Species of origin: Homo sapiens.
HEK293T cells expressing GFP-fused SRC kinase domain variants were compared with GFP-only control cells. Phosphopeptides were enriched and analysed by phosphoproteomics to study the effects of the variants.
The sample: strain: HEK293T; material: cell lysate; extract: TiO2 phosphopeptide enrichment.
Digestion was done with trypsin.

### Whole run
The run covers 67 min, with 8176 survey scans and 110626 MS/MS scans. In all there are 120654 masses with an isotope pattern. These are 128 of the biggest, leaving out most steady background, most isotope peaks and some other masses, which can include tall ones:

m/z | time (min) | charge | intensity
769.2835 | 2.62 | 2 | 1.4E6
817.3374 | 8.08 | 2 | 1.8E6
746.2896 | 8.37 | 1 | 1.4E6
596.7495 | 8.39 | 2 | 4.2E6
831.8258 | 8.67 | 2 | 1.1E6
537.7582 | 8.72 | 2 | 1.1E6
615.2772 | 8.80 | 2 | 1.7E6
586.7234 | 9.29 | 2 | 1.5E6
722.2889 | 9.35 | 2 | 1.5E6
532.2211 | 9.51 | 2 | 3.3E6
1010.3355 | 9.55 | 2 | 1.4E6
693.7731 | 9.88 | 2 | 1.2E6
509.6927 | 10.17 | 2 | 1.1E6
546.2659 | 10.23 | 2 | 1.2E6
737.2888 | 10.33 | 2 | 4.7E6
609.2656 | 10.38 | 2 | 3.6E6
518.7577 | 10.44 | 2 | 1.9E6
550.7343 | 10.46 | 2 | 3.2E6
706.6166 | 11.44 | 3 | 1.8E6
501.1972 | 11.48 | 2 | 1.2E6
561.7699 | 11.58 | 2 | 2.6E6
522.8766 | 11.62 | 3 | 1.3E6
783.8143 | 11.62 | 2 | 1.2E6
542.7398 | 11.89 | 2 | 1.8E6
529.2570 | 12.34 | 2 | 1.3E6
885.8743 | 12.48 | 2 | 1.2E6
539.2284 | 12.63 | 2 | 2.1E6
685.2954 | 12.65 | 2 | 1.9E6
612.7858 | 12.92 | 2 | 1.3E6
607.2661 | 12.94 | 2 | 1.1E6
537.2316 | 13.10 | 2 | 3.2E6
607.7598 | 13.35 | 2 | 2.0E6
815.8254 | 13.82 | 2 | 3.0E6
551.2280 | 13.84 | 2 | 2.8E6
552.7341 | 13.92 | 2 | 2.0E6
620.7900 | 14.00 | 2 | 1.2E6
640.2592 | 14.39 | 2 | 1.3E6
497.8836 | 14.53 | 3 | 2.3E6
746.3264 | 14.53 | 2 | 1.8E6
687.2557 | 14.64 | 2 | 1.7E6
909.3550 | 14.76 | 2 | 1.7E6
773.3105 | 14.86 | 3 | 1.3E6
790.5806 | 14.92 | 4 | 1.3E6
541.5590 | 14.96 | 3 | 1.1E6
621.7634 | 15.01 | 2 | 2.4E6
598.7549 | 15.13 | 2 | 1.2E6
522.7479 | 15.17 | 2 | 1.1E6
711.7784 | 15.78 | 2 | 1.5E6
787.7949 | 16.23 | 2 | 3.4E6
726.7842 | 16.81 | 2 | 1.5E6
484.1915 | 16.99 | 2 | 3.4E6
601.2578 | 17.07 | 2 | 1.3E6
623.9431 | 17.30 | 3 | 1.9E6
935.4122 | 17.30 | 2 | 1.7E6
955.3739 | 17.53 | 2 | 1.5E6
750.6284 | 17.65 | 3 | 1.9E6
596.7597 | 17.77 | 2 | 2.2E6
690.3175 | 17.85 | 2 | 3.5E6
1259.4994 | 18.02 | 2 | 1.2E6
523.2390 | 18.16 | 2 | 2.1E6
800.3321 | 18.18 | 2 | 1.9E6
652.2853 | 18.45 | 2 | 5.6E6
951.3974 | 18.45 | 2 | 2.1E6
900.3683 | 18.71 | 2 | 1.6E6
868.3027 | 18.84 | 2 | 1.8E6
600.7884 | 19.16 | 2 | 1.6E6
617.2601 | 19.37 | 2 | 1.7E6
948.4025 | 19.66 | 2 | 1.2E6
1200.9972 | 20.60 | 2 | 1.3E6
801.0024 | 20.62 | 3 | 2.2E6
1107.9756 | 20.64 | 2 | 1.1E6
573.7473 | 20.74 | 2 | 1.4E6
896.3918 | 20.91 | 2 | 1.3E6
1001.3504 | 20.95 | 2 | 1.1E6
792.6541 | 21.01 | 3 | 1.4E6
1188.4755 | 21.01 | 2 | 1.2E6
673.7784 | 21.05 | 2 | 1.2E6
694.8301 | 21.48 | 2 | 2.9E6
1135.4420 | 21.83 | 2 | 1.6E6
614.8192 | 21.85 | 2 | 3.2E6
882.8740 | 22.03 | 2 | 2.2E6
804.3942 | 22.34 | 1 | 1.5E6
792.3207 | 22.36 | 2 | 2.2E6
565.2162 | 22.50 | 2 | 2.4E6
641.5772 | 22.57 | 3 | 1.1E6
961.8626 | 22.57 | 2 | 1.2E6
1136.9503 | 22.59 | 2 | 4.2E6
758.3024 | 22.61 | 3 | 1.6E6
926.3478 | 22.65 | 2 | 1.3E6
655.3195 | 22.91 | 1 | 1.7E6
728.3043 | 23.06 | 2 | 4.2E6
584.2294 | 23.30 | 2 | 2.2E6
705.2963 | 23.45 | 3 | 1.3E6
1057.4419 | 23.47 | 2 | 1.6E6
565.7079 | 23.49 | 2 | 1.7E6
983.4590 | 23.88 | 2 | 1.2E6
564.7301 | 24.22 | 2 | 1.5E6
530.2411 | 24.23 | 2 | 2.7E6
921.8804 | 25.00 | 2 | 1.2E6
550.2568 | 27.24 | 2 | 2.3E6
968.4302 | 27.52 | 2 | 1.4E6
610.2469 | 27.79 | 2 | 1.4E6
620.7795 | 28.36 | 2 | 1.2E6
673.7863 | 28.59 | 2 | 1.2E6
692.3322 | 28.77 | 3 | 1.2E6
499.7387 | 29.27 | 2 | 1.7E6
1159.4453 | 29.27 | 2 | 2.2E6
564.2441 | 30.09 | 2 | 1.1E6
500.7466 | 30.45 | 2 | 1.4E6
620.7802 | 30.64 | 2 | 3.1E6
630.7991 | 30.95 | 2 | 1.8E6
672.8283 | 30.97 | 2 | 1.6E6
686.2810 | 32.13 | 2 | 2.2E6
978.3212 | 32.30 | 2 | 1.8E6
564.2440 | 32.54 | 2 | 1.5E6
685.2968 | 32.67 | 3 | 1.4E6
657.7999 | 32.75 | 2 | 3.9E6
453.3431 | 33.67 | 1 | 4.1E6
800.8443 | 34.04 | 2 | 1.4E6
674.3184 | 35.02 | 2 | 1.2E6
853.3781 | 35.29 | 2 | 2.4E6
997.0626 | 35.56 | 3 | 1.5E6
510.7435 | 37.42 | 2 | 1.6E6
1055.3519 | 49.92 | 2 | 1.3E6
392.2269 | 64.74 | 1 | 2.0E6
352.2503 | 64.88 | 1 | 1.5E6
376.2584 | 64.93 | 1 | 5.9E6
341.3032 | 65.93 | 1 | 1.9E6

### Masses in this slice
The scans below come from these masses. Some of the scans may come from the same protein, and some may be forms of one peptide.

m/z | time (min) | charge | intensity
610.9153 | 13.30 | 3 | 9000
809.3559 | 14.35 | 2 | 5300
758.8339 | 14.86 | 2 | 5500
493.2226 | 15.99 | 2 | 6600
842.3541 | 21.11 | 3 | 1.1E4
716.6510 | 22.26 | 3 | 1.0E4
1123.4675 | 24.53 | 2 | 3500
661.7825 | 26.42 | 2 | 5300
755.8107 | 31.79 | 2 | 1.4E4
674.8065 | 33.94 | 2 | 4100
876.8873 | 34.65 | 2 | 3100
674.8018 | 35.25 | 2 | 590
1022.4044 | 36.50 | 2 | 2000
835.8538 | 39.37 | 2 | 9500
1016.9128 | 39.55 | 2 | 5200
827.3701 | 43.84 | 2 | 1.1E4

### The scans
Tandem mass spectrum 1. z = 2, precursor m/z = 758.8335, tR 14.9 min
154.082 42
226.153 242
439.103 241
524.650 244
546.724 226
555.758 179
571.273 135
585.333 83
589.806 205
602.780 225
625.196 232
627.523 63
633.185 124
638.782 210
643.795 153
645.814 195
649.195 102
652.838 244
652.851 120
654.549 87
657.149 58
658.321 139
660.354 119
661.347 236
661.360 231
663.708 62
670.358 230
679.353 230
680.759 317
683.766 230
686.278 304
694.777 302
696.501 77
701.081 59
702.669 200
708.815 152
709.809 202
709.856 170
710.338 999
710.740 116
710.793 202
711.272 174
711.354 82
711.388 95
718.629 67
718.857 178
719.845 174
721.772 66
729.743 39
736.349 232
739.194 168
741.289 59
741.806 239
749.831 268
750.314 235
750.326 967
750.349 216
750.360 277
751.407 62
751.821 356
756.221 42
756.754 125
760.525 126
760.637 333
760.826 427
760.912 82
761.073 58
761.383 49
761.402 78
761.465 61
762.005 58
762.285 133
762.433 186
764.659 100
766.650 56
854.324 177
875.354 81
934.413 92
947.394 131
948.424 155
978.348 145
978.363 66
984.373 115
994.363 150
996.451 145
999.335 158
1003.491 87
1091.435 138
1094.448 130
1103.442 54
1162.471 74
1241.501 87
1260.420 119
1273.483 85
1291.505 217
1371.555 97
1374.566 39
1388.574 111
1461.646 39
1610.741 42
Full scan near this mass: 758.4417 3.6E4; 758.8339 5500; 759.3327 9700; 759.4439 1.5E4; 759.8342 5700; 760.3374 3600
Assignments:
- y9, 1162.47
- y10 +E, 1291.51
- y11 +P, 1388.57
- y11++, 694.78
- b2 +KP, 226.15
- b5 +ESE, 571.27
- b10, 1241.50
- y10-H2O, 1273.48
- y11-NH3, 1371.56
- y11-NH3++, 686.28
- b9-H2O, 1094.45
- parent-H3PO4++, 709.86
- parent-H2O++, 749.83
- parent-NH3++, 750.31
Rank 1: KPESEGY(ph)LQEEK
Chance of being right: 90%
Could also be: none

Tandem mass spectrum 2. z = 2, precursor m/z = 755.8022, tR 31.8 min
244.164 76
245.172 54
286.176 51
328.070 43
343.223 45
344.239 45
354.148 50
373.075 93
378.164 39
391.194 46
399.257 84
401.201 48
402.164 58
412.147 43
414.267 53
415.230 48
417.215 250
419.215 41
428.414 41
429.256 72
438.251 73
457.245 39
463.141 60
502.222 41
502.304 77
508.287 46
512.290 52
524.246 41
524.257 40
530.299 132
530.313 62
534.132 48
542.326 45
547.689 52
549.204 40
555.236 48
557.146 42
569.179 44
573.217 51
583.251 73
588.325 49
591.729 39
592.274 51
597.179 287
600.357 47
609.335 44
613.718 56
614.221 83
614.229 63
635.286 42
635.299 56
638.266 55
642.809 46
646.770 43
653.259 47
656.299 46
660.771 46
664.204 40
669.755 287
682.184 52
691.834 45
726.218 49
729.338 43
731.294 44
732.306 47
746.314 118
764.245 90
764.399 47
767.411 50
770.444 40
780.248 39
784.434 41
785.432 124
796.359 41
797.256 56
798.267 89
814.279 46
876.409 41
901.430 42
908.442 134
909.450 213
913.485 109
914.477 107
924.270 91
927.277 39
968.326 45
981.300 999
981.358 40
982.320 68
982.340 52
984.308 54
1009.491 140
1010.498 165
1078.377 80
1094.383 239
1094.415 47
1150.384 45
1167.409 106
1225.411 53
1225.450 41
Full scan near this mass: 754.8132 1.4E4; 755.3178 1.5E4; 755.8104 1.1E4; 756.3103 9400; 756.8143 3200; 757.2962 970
Assignments:
- y5, 764.25
- y6 +C(cam), 924.27
- y7 +G, 981.30
- y8 +L, 1094.38
- y8++, 547.69
- y9 +M, 1225.41
- y10++ +L, 669.76
- b3 +TAL, 286.18
- b4 +M, 417.22
- b5 +L, 530.30
- b8 +GC(cam)E, 876.41
- b5-H2O, 512.29
- b7-H2O, 729.34
- a5, 502.30
- internal-ALML, 429.26
Rank 1: TALMLGC(cam)EY(ph)GC(cam)R
Chance of being right: 99%
Could also be: none

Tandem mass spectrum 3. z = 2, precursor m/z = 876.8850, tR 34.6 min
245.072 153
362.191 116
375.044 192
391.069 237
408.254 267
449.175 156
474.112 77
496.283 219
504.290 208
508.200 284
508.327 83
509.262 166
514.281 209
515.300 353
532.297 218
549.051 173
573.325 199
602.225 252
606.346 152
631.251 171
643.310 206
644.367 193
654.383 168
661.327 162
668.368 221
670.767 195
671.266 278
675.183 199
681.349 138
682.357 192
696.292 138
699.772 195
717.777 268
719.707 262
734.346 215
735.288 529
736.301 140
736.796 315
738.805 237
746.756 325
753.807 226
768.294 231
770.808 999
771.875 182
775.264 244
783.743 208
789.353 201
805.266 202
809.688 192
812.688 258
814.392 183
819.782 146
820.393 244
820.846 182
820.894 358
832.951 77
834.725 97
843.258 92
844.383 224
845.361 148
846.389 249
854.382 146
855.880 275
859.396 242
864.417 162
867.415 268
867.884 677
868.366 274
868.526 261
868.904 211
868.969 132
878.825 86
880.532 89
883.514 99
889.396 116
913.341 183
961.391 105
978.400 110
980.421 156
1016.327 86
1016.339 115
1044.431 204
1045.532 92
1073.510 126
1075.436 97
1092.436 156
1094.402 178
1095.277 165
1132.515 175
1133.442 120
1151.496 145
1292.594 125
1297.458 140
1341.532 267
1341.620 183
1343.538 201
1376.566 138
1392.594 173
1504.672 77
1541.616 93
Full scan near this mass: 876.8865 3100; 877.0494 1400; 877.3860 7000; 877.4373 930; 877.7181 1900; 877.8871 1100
Assignments:
- y7, 978.40
- y8 +N, 1092.44
- y10++ +TM(ox), 670.77
- y11++ +E, 735.29
- y12++ +A, 770.81
- b5, 514.28
- b6 +M(ox), 661.33
- b8 +NN, 889.40
- b11 +Y(ph)LF, 1392.59
- y7-NH3, 961.39
- y8-NH3, 1075.44
- y12-CH4SO++, 738.81
- b5-H2O, 496.28
- b6-H2O, 643.31
- parent-H2O++, 867.88
- parent-NH3++, 868.37
- y10++ isotope, 671.27
Rank 1: IVAETM(ox)NNY(ph)LFGER
Chance of being right: 99%
Could also be: none

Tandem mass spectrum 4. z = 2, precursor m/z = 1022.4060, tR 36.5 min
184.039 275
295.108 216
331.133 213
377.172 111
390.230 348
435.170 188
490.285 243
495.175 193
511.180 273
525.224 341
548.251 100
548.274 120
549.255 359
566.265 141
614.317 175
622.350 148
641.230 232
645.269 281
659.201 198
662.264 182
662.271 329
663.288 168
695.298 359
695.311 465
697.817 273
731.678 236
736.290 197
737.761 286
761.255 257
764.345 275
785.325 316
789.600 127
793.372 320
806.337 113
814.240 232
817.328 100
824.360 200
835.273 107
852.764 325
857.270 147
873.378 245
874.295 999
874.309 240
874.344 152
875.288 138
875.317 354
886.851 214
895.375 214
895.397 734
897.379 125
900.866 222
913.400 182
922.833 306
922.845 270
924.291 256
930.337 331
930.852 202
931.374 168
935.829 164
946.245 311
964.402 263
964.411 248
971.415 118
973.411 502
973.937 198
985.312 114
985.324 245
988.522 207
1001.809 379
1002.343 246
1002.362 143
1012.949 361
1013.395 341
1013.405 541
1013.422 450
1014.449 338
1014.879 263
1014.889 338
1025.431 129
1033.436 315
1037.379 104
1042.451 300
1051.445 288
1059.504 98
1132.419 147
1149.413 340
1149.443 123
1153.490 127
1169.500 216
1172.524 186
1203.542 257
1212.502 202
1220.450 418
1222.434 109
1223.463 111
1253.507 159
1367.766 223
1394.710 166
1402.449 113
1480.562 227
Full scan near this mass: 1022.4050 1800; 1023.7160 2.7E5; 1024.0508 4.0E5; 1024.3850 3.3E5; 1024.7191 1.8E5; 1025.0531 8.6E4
Assignments:
- y3 +SDR, 377.17
- y5 +S(ph)D, 659.20
- y7 +NT, 874.30
- y8 +Q, 1002.34
- y9 +F, 1149.41
- y10 +A, 1220.45
- y15++, 930.34
- b5, 566.27
- b6 +E, 695.31
- b7 +E, 824.36
- b8 +A, 895.40
- b9 +F, 1042.45
- y6-H3PO4, 662.27
- y7-NH3, 857.27
- y8-NH3, 985.32
- y9-H3PO4, 1051.45
- b5-H2O, 548.25
- b7-H2O, 806.34
- b10-NH3, 1153.49
- parent-H3PO4++, 973.41
- parent-H2O++, 1013.40
- internal-SMYE, 511.18
Rank 1: ALSMYEEAFQNTS(ph)DSDR
Chance of being right: 75%
Could also be: ALSMYEEAFQNTSDS(ph)DR (confidence 20%)

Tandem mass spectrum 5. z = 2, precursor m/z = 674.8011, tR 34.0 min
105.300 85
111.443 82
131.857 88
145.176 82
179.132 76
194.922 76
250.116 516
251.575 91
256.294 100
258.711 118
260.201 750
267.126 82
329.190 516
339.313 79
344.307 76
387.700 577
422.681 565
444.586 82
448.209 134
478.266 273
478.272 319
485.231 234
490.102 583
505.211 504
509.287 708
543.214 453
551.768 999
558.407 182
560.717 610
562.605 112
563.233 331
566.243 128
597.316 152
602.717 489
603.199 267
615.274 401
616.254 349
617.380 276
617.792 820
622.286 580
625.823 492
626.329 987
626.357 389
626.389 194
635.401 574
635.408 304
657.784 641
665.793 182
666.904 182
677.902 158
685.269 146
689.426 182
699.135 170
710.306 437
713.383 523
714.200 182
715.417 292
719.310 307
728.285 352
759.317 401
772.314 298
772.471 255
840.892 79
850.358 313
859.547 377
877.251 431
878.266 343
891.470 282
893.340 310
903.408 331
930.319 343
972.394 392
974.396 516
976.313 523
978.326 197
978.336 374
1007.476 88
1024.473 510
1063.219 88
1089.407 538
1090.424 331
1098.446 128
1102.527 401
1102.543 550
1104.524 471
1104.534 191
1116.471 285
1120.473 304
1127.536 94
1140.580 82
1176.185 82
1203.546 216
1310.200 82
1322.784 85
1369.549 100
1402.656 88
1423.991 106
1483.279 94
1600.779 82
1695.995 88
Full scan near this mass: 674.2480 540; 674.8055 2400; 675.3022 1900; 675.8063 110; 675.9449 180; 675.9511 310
Assignments:
- y2 +LK, 260.20
- y5 +YVL, 635.41
- y6 +H, 772.47
- y8 +Y(ph)S, 1102.53
- y8++, 551.77
- b3 +DMY(ph), 490.10
- b5 +SH, 714.20
- b6 +Y, 877.25
- b7 +V, 976.31
- b8 +L, 1089.41
- parent-H3PO4++, 625.82
- parent-H2O++, 665.79
Rank 1: DMY(ph)SHYVLLK
Chance of being right: 99%
Could also be: none

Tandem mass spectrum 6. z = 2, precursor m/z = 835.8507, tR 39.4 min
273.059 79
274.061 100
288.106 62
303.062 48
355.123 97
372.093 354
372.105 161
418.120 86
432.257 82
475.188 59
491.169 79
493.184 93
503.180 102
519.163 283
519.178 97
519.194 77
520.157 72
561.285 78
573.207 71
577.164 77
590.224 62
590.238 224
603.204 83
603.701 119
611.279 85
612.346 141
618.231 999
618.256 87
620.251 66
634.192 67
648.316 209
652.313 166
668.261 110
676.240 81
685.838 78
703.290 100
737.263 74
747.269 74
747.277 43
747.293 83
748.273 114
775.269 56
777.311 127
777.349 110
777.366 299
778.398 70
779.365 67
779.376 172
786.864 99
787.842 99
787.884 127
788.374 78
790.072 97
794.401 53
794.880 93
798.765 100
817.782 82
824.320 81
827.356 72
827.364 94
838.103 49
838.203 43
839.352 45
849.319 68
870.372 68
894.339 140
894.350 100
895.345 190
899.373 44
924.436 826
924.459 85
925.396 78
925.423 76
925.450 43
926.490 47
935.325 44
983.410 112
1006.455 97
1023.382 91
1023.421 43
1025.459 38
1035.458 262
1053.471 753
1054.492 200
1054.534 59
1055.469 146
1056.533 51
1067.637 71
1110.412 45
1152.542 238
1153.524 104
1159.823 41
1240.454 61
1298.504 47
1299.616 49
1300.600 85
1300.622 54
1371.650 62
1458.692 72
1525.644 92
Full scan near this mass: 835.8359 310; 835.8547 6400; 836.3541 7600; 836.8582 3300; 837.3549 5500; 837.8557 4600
Assignments:
- y5, 561.29
- y6 +S, 648.32
- y7 +E, 777.37
- y8 +F, 924.44
- y9 +E, 1053.47
- y10 +V, 1152.54
- y11 +F, 1299.62
- b3 +GY(ph)A, 372.09
- b4 +F, 519.16
- b5 +V, 618.23
- b6 +E, 747.28
- b7 +F, 894.34
- b8 +E, 1023.38
- b9 +S, 1110.41
- y9-H2O, 1035.46
- a2, 273.06
- a4, 491.17
- a5, 590.24
- parent-H3PO4++, 786.86
- y11 isotope, 1300.62
Rank 1: GY(ph)AFVEFESEDVAK
Chance of being right: 99%
Could also be: none

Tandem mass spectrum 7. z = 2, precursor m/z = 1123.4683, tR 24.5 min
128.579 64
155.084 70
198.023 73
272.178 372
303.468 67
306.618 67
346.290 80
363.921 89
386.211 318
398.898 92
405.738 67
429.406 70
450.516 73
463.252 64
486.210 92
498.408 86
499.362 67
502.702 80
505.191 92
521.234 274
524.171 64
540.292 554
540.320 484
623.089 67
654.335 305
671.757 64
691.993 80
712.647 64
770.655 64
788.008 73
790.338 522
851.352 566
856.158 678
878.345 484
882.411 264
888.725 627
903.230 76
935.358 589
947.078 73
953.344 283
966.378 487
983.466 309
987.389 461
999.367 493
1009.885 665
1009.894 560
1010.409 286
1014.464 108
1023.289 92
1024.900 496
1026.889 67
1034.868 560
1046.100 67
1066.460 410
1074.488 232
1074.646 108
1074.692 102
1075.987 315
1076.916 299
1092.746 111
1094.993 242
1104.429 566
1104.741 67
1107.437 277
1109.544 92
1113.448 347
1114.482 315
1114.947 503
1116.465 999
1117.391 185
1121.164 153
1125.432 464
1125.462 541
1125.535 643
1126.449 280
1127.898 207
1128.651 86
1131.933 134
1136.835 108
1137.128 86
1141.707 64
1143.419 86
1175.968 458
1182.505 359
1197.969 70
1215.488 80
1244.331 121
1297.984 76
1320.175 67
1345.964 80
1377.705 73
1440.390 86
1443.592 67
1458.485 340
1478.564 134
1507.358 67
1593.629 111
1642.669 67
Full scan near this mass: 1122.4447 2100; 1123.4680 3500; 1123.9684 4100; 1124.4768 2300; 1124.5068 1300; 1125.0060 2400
Assignments:
- y3 +NPR, 386.21
- y5 +PG, 540.29
- y6 +N, 654.34
- y8 +NN, 882.41
- y9 +T, 983.47
- y16++, 966.38
- y17++ +S, 1009.89
- b12, 1478.56
- b7-H3PO4, 790.34
- parent-H3PO4++, 1074.49
- parent-H2O++, 1114.48
- parent-NH3++, 1114.95
Rank 1: LNSQDS(ph)YNNFTNNNPGNPR
Chance of being right: 65%
Could also be: LNSQDSY(ph)NNFTNNNPGNPR (confidence 25%); LNS(ph)QDSYNNFTNNNPGNPR (confidence 5%)

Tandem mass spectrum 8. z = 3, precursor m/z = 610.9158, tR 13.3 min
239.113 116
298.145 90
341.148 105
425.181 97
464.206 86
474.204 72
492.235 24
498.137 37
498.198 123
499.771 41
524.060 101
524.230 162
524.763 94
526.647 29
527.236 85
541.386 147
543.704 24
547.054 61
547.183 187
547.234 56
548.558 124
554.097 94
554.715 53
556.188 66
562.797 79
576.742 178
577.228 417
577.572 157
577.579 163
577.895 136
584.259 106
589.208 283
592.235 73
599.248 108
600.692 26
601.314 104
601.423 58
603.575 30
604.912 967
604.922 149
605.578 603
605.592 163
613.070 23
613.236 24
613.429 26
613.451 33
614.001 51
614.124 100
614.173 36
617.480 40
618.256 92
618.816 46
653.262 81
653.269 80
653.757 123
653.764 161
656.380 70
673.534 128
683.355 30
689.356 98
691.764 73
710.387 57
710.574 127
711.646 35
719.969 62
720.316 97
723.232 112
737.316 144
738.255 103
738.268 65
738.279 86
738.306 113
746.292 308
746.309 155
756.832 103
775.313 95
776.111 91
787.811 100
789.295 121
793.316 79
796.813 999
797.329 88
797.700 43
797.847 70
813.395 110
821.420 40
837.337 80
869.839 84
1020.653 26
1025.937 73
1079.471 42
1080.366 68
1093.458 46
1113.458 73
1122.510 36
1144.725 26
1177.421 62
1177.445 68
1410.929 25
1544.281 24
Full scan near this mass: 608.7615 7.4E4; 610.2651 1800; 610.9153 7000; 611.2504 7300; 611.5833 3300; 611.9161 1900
Assignments:
- y6, 738.27
- y7 +V, 837.34
- y8 +Y(ph), 1080.37
- y9 +P, 1177.42
- y9++, 589.21
- y10++ +K, 653.26
- y12++ +GE, 746.29
- y13++ +T, 796.81
- b2 +TH, 239.11
- b9, 1093.46
- b9++, 547.23
- y13-H2O++, 787.81
- b10-H2O++, 618.26
- parent-H2O+++, 604.91
- internal-HTGE, 425.18
Rank 1: THTGEKPY(ph)VC(cam)GEC(cam)GR
Chance of being right: 85%
Could also be: THTGEKPY(ph)GC(cam)QQC(cam)GK (confidence 10%); THTGEKPY(ph)QC(cam)NAC(cam)GK (confidence 5%)

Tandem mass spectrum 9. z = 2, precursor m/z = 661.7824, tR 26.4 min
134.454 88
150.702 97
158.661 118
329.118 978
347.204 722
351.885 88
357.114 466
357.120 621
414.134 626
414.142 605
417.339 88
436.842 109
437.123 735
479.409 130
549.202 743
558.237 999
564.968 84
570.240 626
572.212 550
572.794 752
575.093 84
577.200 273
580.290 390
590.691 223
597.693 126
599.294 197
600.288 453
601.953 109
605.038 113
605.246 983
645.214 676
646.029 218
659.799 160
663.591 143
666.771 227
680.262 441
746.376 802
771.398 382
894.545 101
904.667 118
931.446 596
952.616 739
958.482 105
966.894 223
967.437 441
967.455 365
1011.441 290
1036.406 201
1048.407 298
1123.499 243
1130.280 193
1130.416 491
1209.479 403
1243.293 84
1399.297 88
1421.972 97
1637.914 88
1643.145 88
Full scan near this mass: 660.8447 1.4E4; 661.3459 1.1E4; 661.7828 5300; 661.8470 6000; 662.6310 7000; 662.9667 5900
Assignments:
- y3 +ATR, 347.20
- y5 +HD, 599.29
- y9, 1209.48
- y9++, 605.25
- b2 +LY(ph), 357.12
- b3 +G, 414.14
- b4 +Y, 577.20
- b9-H2O, 1130.42
Rank 1: LY(ph)GYFHDATR
Chance of being right: 99%
Could also be: none

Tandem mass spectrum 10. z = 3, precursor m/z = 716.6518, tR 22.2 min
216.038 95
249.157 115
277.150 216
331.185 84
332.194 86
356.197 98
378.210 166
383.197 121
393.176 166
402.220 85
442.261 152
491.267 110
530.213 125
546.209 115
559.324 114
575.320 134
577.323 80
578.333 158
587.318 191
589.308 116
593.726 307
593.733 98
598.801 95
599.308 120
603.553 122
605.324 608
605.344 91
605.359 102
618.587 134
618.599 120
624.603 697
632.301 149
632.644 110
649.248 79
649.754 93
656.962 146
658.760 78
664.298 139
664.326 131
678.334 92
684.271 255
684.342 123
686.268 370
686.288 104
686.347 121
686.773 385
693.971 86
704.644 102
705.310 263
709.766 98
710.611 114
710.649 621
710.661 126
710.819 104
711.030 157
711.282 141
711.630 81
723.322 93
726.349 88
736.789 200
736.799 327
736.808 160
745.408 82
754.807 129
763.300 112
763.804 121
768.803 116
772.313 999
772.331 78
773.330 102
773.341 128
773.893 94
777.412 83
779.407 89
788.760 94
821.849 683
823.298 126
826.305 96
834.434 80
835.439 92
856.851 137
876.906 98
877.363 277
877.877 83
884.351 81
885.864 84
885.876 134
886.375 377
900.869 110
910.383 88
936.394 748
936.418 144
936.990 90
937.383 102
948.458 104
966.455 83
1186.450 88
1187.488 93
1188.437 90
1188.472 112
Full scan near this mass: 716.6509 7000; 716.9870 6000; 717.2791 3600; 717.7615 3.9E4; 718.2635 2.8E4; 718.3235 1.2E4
Assignments:
- y7, 823.30
- y10 +PHE, 1186.45
- y10++, 593.73
- y12++ +GQ, 686.27
- y13++ +T, 736.79
- y14++ +A, 772.31
- y15++ +V, 821.85
- y16++ +Q, 885.88
- y17++ +T, 936.39
- y17+++, 624.60
- b2 +YL, 277.15
- b3 +T, 378.21
- b5 +QV, 605.32
- b7 +AT, 777.41
- b8 +G, 834.43
- b11++ +QPH, 598.80
- y11-NH3++, 649.25
- y14-H2O++, 763.30
- y14-NH3++, 763.80
- y16-NH3++, 877.36
- b5-H2O, 587.32
- b14-H2O++, 726.35
- a2, 249.16
- parent-H2O+++, 710.65
- b11++ isotope, 599.31
- y11-NH3++ isotope, 649.75
- y12++ isotope, 686.77
Rank 1: YLTQVATGQPHEGSSY(ph)SSR
Chance of being right: 90%
Could also be: none

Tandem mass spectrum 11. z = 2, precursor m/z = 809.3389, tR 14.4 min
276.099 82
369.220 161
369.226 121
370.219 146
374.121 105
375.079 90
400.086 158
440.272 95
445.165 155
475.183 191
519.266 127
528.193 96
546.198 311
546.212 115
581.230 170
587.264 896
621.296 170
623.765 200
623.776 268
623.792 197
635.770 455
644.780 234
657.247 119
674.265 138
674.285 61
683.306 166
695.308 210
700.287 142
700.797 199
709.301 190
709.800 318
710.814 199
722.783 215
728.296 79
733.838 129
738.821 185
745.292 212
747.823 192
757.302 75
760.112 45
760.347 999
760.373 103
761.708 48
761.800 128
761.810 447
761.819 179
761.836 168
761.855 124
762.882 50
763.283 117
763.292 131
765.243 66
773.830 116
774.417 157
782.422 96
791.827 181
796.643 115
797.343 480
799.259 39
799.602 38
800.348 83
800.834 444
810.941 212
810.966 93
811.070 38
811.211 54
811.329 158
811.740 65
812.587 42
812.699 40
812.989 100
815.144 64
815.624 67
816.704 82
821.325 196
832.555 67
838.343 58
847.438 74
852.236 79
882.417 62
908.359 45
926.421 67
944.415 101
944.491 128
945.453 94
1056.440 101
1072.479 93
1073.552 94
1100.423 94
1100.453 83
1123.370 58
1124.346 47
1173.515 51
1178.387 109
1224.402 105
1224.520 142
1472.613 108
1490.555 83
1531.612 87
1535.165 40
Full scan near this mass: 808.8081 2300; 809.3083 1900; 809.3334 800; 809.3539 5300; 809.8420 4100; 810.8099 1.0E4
Assignments:
- y3 +HRK, 440.27
- y4 +Y(ph), 683.31
- y5 +N, 797.34
- y6 +F, 944.42
- y7 +Q, 1072.48
- y8 +T, 1173.52
- y8++, 587.26
- y9++ +D, 644.78
- y10++ +E, 709.30
- y11++ +E, 773.83
- b4, 445.17
- b5 +T, 546.20
- b6 +Q, 674.27
- b7 +F, 821.33
- b9 +NY(ph), 1178.39
- y9-H2O++, 635.77
- y10-H2O++, 700.29
- y10-NH3++, 700.80
- b5-H2O, 528.19
- b6-NH3, 657.25
- parent-H3PO4++, 760.35
- parent-H2O++, 800.35
- parent-NH3++, 800.83
- internal-EED, 374.12
- y10++ isotope, 709.80
Rank 1: AEEDTQFNY(ph)HRK
Chance of being right: 99%
Could also be: none

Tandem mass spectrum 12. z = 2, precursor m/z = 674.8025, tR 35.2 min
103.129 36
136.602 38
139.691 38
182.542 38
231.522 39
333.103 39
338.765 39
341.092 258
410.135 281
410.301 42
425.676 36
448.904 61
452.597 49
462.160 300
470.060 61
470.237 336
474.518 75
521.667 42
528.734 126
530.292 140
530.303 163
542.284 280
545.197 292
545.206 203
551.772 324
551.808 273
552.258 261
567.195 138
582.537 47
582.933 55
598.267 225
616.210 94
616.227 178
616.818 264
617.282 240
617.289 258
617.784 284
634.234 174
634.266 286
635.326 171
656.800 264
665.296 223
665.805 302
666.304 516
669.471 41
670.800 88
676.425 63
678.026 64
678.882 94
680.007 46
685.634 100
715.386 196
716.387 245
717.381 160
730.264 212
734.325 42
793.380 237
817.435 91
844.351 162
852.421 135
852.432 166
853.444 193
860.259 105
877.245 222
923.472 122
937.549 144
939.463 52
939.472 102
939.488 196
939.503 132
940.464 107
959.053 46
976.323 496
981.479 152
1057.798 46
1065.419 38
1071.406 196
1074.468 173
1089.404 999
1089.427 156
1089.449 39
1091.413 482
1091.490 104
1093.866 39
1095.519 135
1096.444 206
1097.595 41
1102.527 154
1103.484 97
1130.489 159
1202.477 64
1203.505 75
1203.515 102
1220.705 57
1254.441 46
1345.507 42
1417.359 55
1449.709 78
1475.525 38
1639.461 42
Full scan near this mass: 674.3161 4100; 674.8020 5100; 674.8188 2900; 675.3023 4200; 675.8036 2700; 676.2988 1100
Same precursor as scan 5. A modification may sit on another residue here, which would move the fragments between the two sites. Shared peaks include that scan's b6, b7, b8, y8 and y8++.
Assignments:
- y5, 715.39
- y6 +H, 852.43
- y7 +S, 939.47
- y7++, 470.24
- y8 +Y, 1102.53
- y8++, 551.77
- y9++ +M, 617.29
- b3 +DMY, 410.14
- b5 +SH, 634.23
- b6 +Y(ph), 877.25
- b7 +V, 976.32
- b8 +L, 1089.40
- b8++, 545.21
- b9 +L, 1202.48
- b5-H2O, 616.21
- b8-H2O, 1071.41
- parent-H2O++, 665.81
- internal-SHY(ph)V, 567.20
Rank 1: DMYSHY(ph)VLLK
Chance of being right: 99%
Could also be: none

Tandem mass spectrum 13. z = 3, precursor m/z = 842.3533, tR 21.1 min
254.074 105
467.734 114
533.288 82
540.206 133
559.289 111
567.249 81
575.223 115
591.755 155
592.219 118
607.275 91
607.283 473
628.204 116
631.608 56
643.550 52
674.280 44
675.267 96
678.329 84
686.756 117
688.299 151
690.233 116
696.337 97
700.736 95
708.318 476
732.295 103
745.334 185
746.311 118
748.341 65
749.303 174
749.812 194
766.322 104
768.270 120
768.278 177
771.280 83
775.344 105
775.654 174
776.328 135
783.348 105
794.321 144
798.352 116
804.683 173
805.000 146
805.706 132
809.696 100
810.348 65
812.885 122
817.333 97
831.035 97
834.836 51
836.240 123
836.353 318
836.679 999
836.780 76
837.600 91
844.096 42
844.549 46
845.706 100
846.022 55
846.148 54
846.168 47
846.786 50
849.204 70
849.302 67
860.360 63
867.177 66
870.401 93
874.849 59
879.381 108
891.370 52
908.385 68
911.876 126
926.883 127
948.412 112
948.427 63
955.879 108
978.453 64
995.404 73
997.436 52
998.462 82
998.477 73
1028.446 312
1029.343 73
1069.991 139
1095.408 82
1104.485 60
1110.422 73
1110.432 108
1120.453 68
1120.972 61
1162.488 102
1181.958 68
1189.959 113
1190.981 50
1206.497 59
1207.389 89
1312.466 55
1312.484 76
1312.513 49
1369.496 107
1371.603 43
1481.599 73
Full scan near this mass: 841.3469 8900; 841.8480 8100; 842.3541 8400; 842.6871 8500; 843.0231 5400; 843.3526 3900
Assignments:
- y4, 575.22
- y5 +V, 674.28
- y6 +A, 745.33
- y7 +D, 860.36
- y9 +PA, 1028.45
- y11++ +GK, 607.28
- y13++ +SN(deam), 708.32
- y17++, 879.38
- y19++ +VH, 997.44
- b6, 768.27
- b9 +GGL, 995.40
- b10 +D, 1110.42
- b12 +SN(deam), 1312.48
- b13 +G, 1369.50
- b14++ +K, 749.30
- b22++, 1189.96
- y17-H2O++, 870.40
- y20-H2O++, 1069.99
- parent-H3PO4+++, 809.70
- parent-H2O+++, 836.35
- parent-NH3+++, 836.68
Rank 1: NS(ph)SYVHGGLDSN(deam)GKPADAVY(ph)GQK
Chance of being right: 85%
Could also be: none

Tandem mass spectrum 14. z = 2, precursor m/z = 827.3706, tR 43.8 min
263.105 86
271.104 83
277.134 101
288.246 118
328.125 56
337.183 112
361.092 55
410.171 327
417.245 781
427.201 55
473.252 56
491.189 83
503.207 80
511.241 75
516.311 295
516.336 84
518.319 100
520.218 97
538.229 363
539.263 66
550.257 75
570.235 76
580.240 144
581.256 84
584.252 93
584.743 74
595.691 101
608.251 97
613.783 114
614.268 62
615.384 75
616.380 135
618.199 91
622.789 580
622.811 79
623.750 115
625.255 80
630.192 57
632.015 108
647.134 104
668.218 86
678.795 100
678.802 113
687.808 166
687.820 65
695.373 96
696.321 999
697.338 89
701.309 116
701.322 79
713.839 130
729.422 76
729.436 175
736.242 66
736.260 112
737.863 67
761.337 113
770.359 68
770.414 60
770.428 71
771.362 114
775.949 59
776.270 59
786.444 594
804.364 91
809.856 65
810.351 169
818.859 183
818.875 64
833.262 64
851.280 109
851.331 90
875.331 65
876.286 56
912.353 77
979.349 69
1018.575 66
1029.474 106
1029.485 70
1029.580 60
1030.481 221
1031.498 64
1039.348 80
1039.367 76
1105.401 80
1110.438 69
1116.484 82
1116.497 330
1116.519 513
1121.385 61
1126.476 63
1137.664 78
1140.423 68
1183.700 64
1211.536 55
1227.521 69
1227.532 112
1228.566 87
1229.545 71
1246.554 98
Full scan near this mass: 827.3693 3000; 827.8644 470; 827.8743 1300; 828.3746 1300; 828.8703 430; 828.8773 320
Assignments:
- y3 +ELR, 417.25
- y4 +V, 516.31
- y5 +V, 615.38
- y6 +N, 729.42
- y7 +G, 786.44
- y8 +Y(ph), 1029.47
- y9 +S, 1116.52
- y10++ +Q, 622.79
- y11++ +F, 696.32
- b2 +DF, 263.11
- b3 +F, 410.17
- b4 +Q, 538.23
- b5 +S, 625.26
- b8 +Y(ph)GN, 1039.35
- y10-NH3, 1227.53
- y10-H2O++, 613.78
- y10-NH3++, 614.27
- y11-NH3++, 687.81
- y12-NH3++, 761.34
- b4-H2O, 520.22
- b6-NH3, 851.28
- b9-NH3, 1121.39
- parent-NH3++, 818.86
Rank 1: DFFQSY(ph)GNVVELR
Chance of being right: 99%
Could also be: none

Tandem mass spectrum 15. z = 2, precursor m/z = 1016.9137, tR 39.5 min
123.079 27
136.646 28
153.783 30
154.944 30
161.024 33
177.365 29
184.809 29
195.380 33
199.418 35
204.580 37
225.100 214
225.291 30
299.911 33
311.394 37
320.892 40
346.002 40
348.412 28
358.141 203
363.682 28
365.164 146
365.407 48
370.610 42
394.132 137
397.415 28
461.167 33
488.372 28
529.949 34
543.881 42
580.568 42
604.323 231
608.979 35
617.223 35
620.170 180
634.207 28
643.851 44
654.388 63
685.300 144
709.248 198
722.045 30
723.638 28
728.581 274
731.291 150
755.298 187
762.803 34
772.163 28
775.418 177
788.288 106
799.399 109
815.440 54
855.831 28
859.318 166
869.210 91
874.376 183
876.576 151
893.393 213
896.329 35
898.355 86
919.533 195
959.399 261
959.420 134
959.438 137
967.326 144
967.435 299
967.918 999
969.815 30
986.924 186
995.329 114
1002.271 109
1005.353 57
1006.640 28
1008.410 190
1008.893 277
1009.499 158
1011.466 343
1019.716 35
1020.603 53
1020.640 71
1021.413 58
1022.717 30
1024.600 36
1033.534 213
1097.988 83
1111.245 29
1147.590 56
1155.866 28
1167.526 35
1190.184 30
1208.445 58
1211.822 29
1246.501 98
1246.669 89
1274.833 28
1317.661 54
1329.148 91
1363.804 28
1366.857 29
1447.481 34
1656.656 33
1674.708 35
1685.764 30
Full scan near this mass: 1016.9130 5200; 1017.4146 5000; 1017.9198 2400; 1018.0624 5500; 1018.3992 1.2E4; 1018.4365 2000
Assignments:
- y5, 604.32
- y10, 1147.59
- y11 +V, 1246.67
- b2 +HS, 225.10
- b7-NH3, 869.21
- b15-NH3++, 855.83
- parent-H3PO4++, 967.92
- parent-NH3++, 1008.41
Rank 1: HSNS(ph)NS(ph)VDDTIVALNMR
Chance of being right: 75%
Could also be: HS(ph)NSNS(ph)VDDTIVALNMR (confidence 10%)

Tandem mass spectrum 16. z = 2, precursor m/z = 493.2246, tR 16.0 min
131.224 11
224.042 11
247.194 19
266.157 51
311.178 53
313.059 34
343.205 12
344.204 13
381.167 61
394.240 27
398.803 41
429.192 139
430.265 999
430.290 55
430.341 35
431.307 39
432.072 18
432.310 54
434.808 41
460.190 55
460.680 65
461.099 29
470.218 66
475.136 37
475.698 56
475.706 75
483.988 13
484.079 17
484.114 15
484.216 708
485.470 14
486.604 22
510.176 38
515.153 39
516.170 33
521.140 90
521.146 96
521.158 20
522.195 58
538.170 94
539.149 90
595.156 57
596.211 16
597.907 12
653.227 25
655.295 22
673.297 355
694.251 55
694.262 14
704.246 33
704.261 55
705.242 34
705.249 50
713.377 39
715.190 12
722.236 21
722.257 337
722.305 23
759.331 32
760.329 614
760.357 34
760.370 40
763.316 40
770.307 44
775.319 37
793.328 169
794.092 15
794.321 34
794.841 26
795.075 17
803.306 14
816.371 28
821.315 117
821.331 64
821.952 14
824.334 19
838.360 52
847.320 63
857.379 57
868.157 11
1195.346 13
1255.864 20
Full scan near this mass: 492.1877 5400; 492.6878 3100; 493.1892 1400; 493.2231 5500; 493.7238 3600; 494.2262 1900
Assignments:
- y4, 430.27
- y5 +Y(ph), 673.30
- y6 +S, 760.33
- y7 +P, 857.38
- y7++, 429.19
- b5, 653.23
- y5-H2O, 655.30
- b4-H2O, 538.17
- b4-NH3, 539.15
- b6-H2O, 722.26
- b7-H2O, 821.32
- parent-H2O++, 484.22
- internal-SY(ph)PS, 515.15
Rank 1: QPSY(ph)PSVK
Chance of being right: 99%
Could also be: none

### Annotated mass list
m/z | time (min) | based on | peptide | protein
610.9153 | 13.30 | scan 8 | THTGEKPY(ph)VC(cam)GEC(cam)GR | ZNF589
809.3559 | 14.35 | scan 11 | AEEDTQFNY(ph)HRK | SMC1A
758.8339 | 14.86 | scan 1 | KPESEGY(ph)LQEEK | CEP55
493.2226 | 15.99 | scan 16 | QPSY(ph)PSVK | NIFK
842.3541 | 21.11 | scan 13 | NS(ph)SYVHGGLDSN(deam)GKPADAVY(ph)GQK | G3BP1
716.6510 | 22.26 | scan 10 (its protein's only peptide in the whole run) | YLTQVATGQPHEGSSY(ph)SSR | MED11 (rests on one peptide)
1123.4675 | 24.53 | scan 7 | LNSQDS(ph)YNNFTNNNPGNPR (site uncertain) | BCAS3
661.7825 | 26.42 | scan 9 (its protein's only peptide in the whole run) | LY(ph)GYFHDATR | AURKA (rests on one peptide)
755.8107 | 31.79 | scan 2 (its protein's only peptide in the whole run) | TALMLGC(cam)EY(ph)GC(cam)R | UACA (rests on one peptide)
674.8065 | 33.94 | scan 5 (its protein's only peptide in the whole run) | DMY(ph)SHYVLLK | MID1IP1 (rests on one peptide)
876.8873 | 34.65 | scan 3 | IVAETM(ox)NNY(ph)LFGER | NIFK
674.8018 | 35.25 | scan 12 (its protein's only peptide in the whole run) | DMYSHY(ph)VLLK | MID1IP1 (rests on one peptide)
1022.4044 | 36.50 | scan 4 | ALSMYEEAFQNTS(ph)DSDR (site uncertain) | NUP98
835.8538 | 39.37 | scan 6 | GY(ph)AFVEFESEDVAK | NIFK
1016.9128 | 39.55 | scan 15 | HSNS(ph)NS(ph)VDDTIVALNMR (uncertain) | NUP98, if the peptide is right
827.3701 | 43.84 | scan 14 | DFFQSY(ph)GNVVELR | G3BP1

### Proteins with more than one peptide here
- Scans 3, 6 and 16: 3 peptides of MKI67 FHA domain-interacting nucleolar phosphoprotein (NIFK, Q9BYG3). These scans cover residues 87-114 and 140-147 of its 293 residues.
- Scans 13 and 14: 2 peptides of Ras GTPase-activating protein-binding protein 1 (G3BP1, Q13283). These scans cover residues 37-59 and 358-370 of its 466 residues.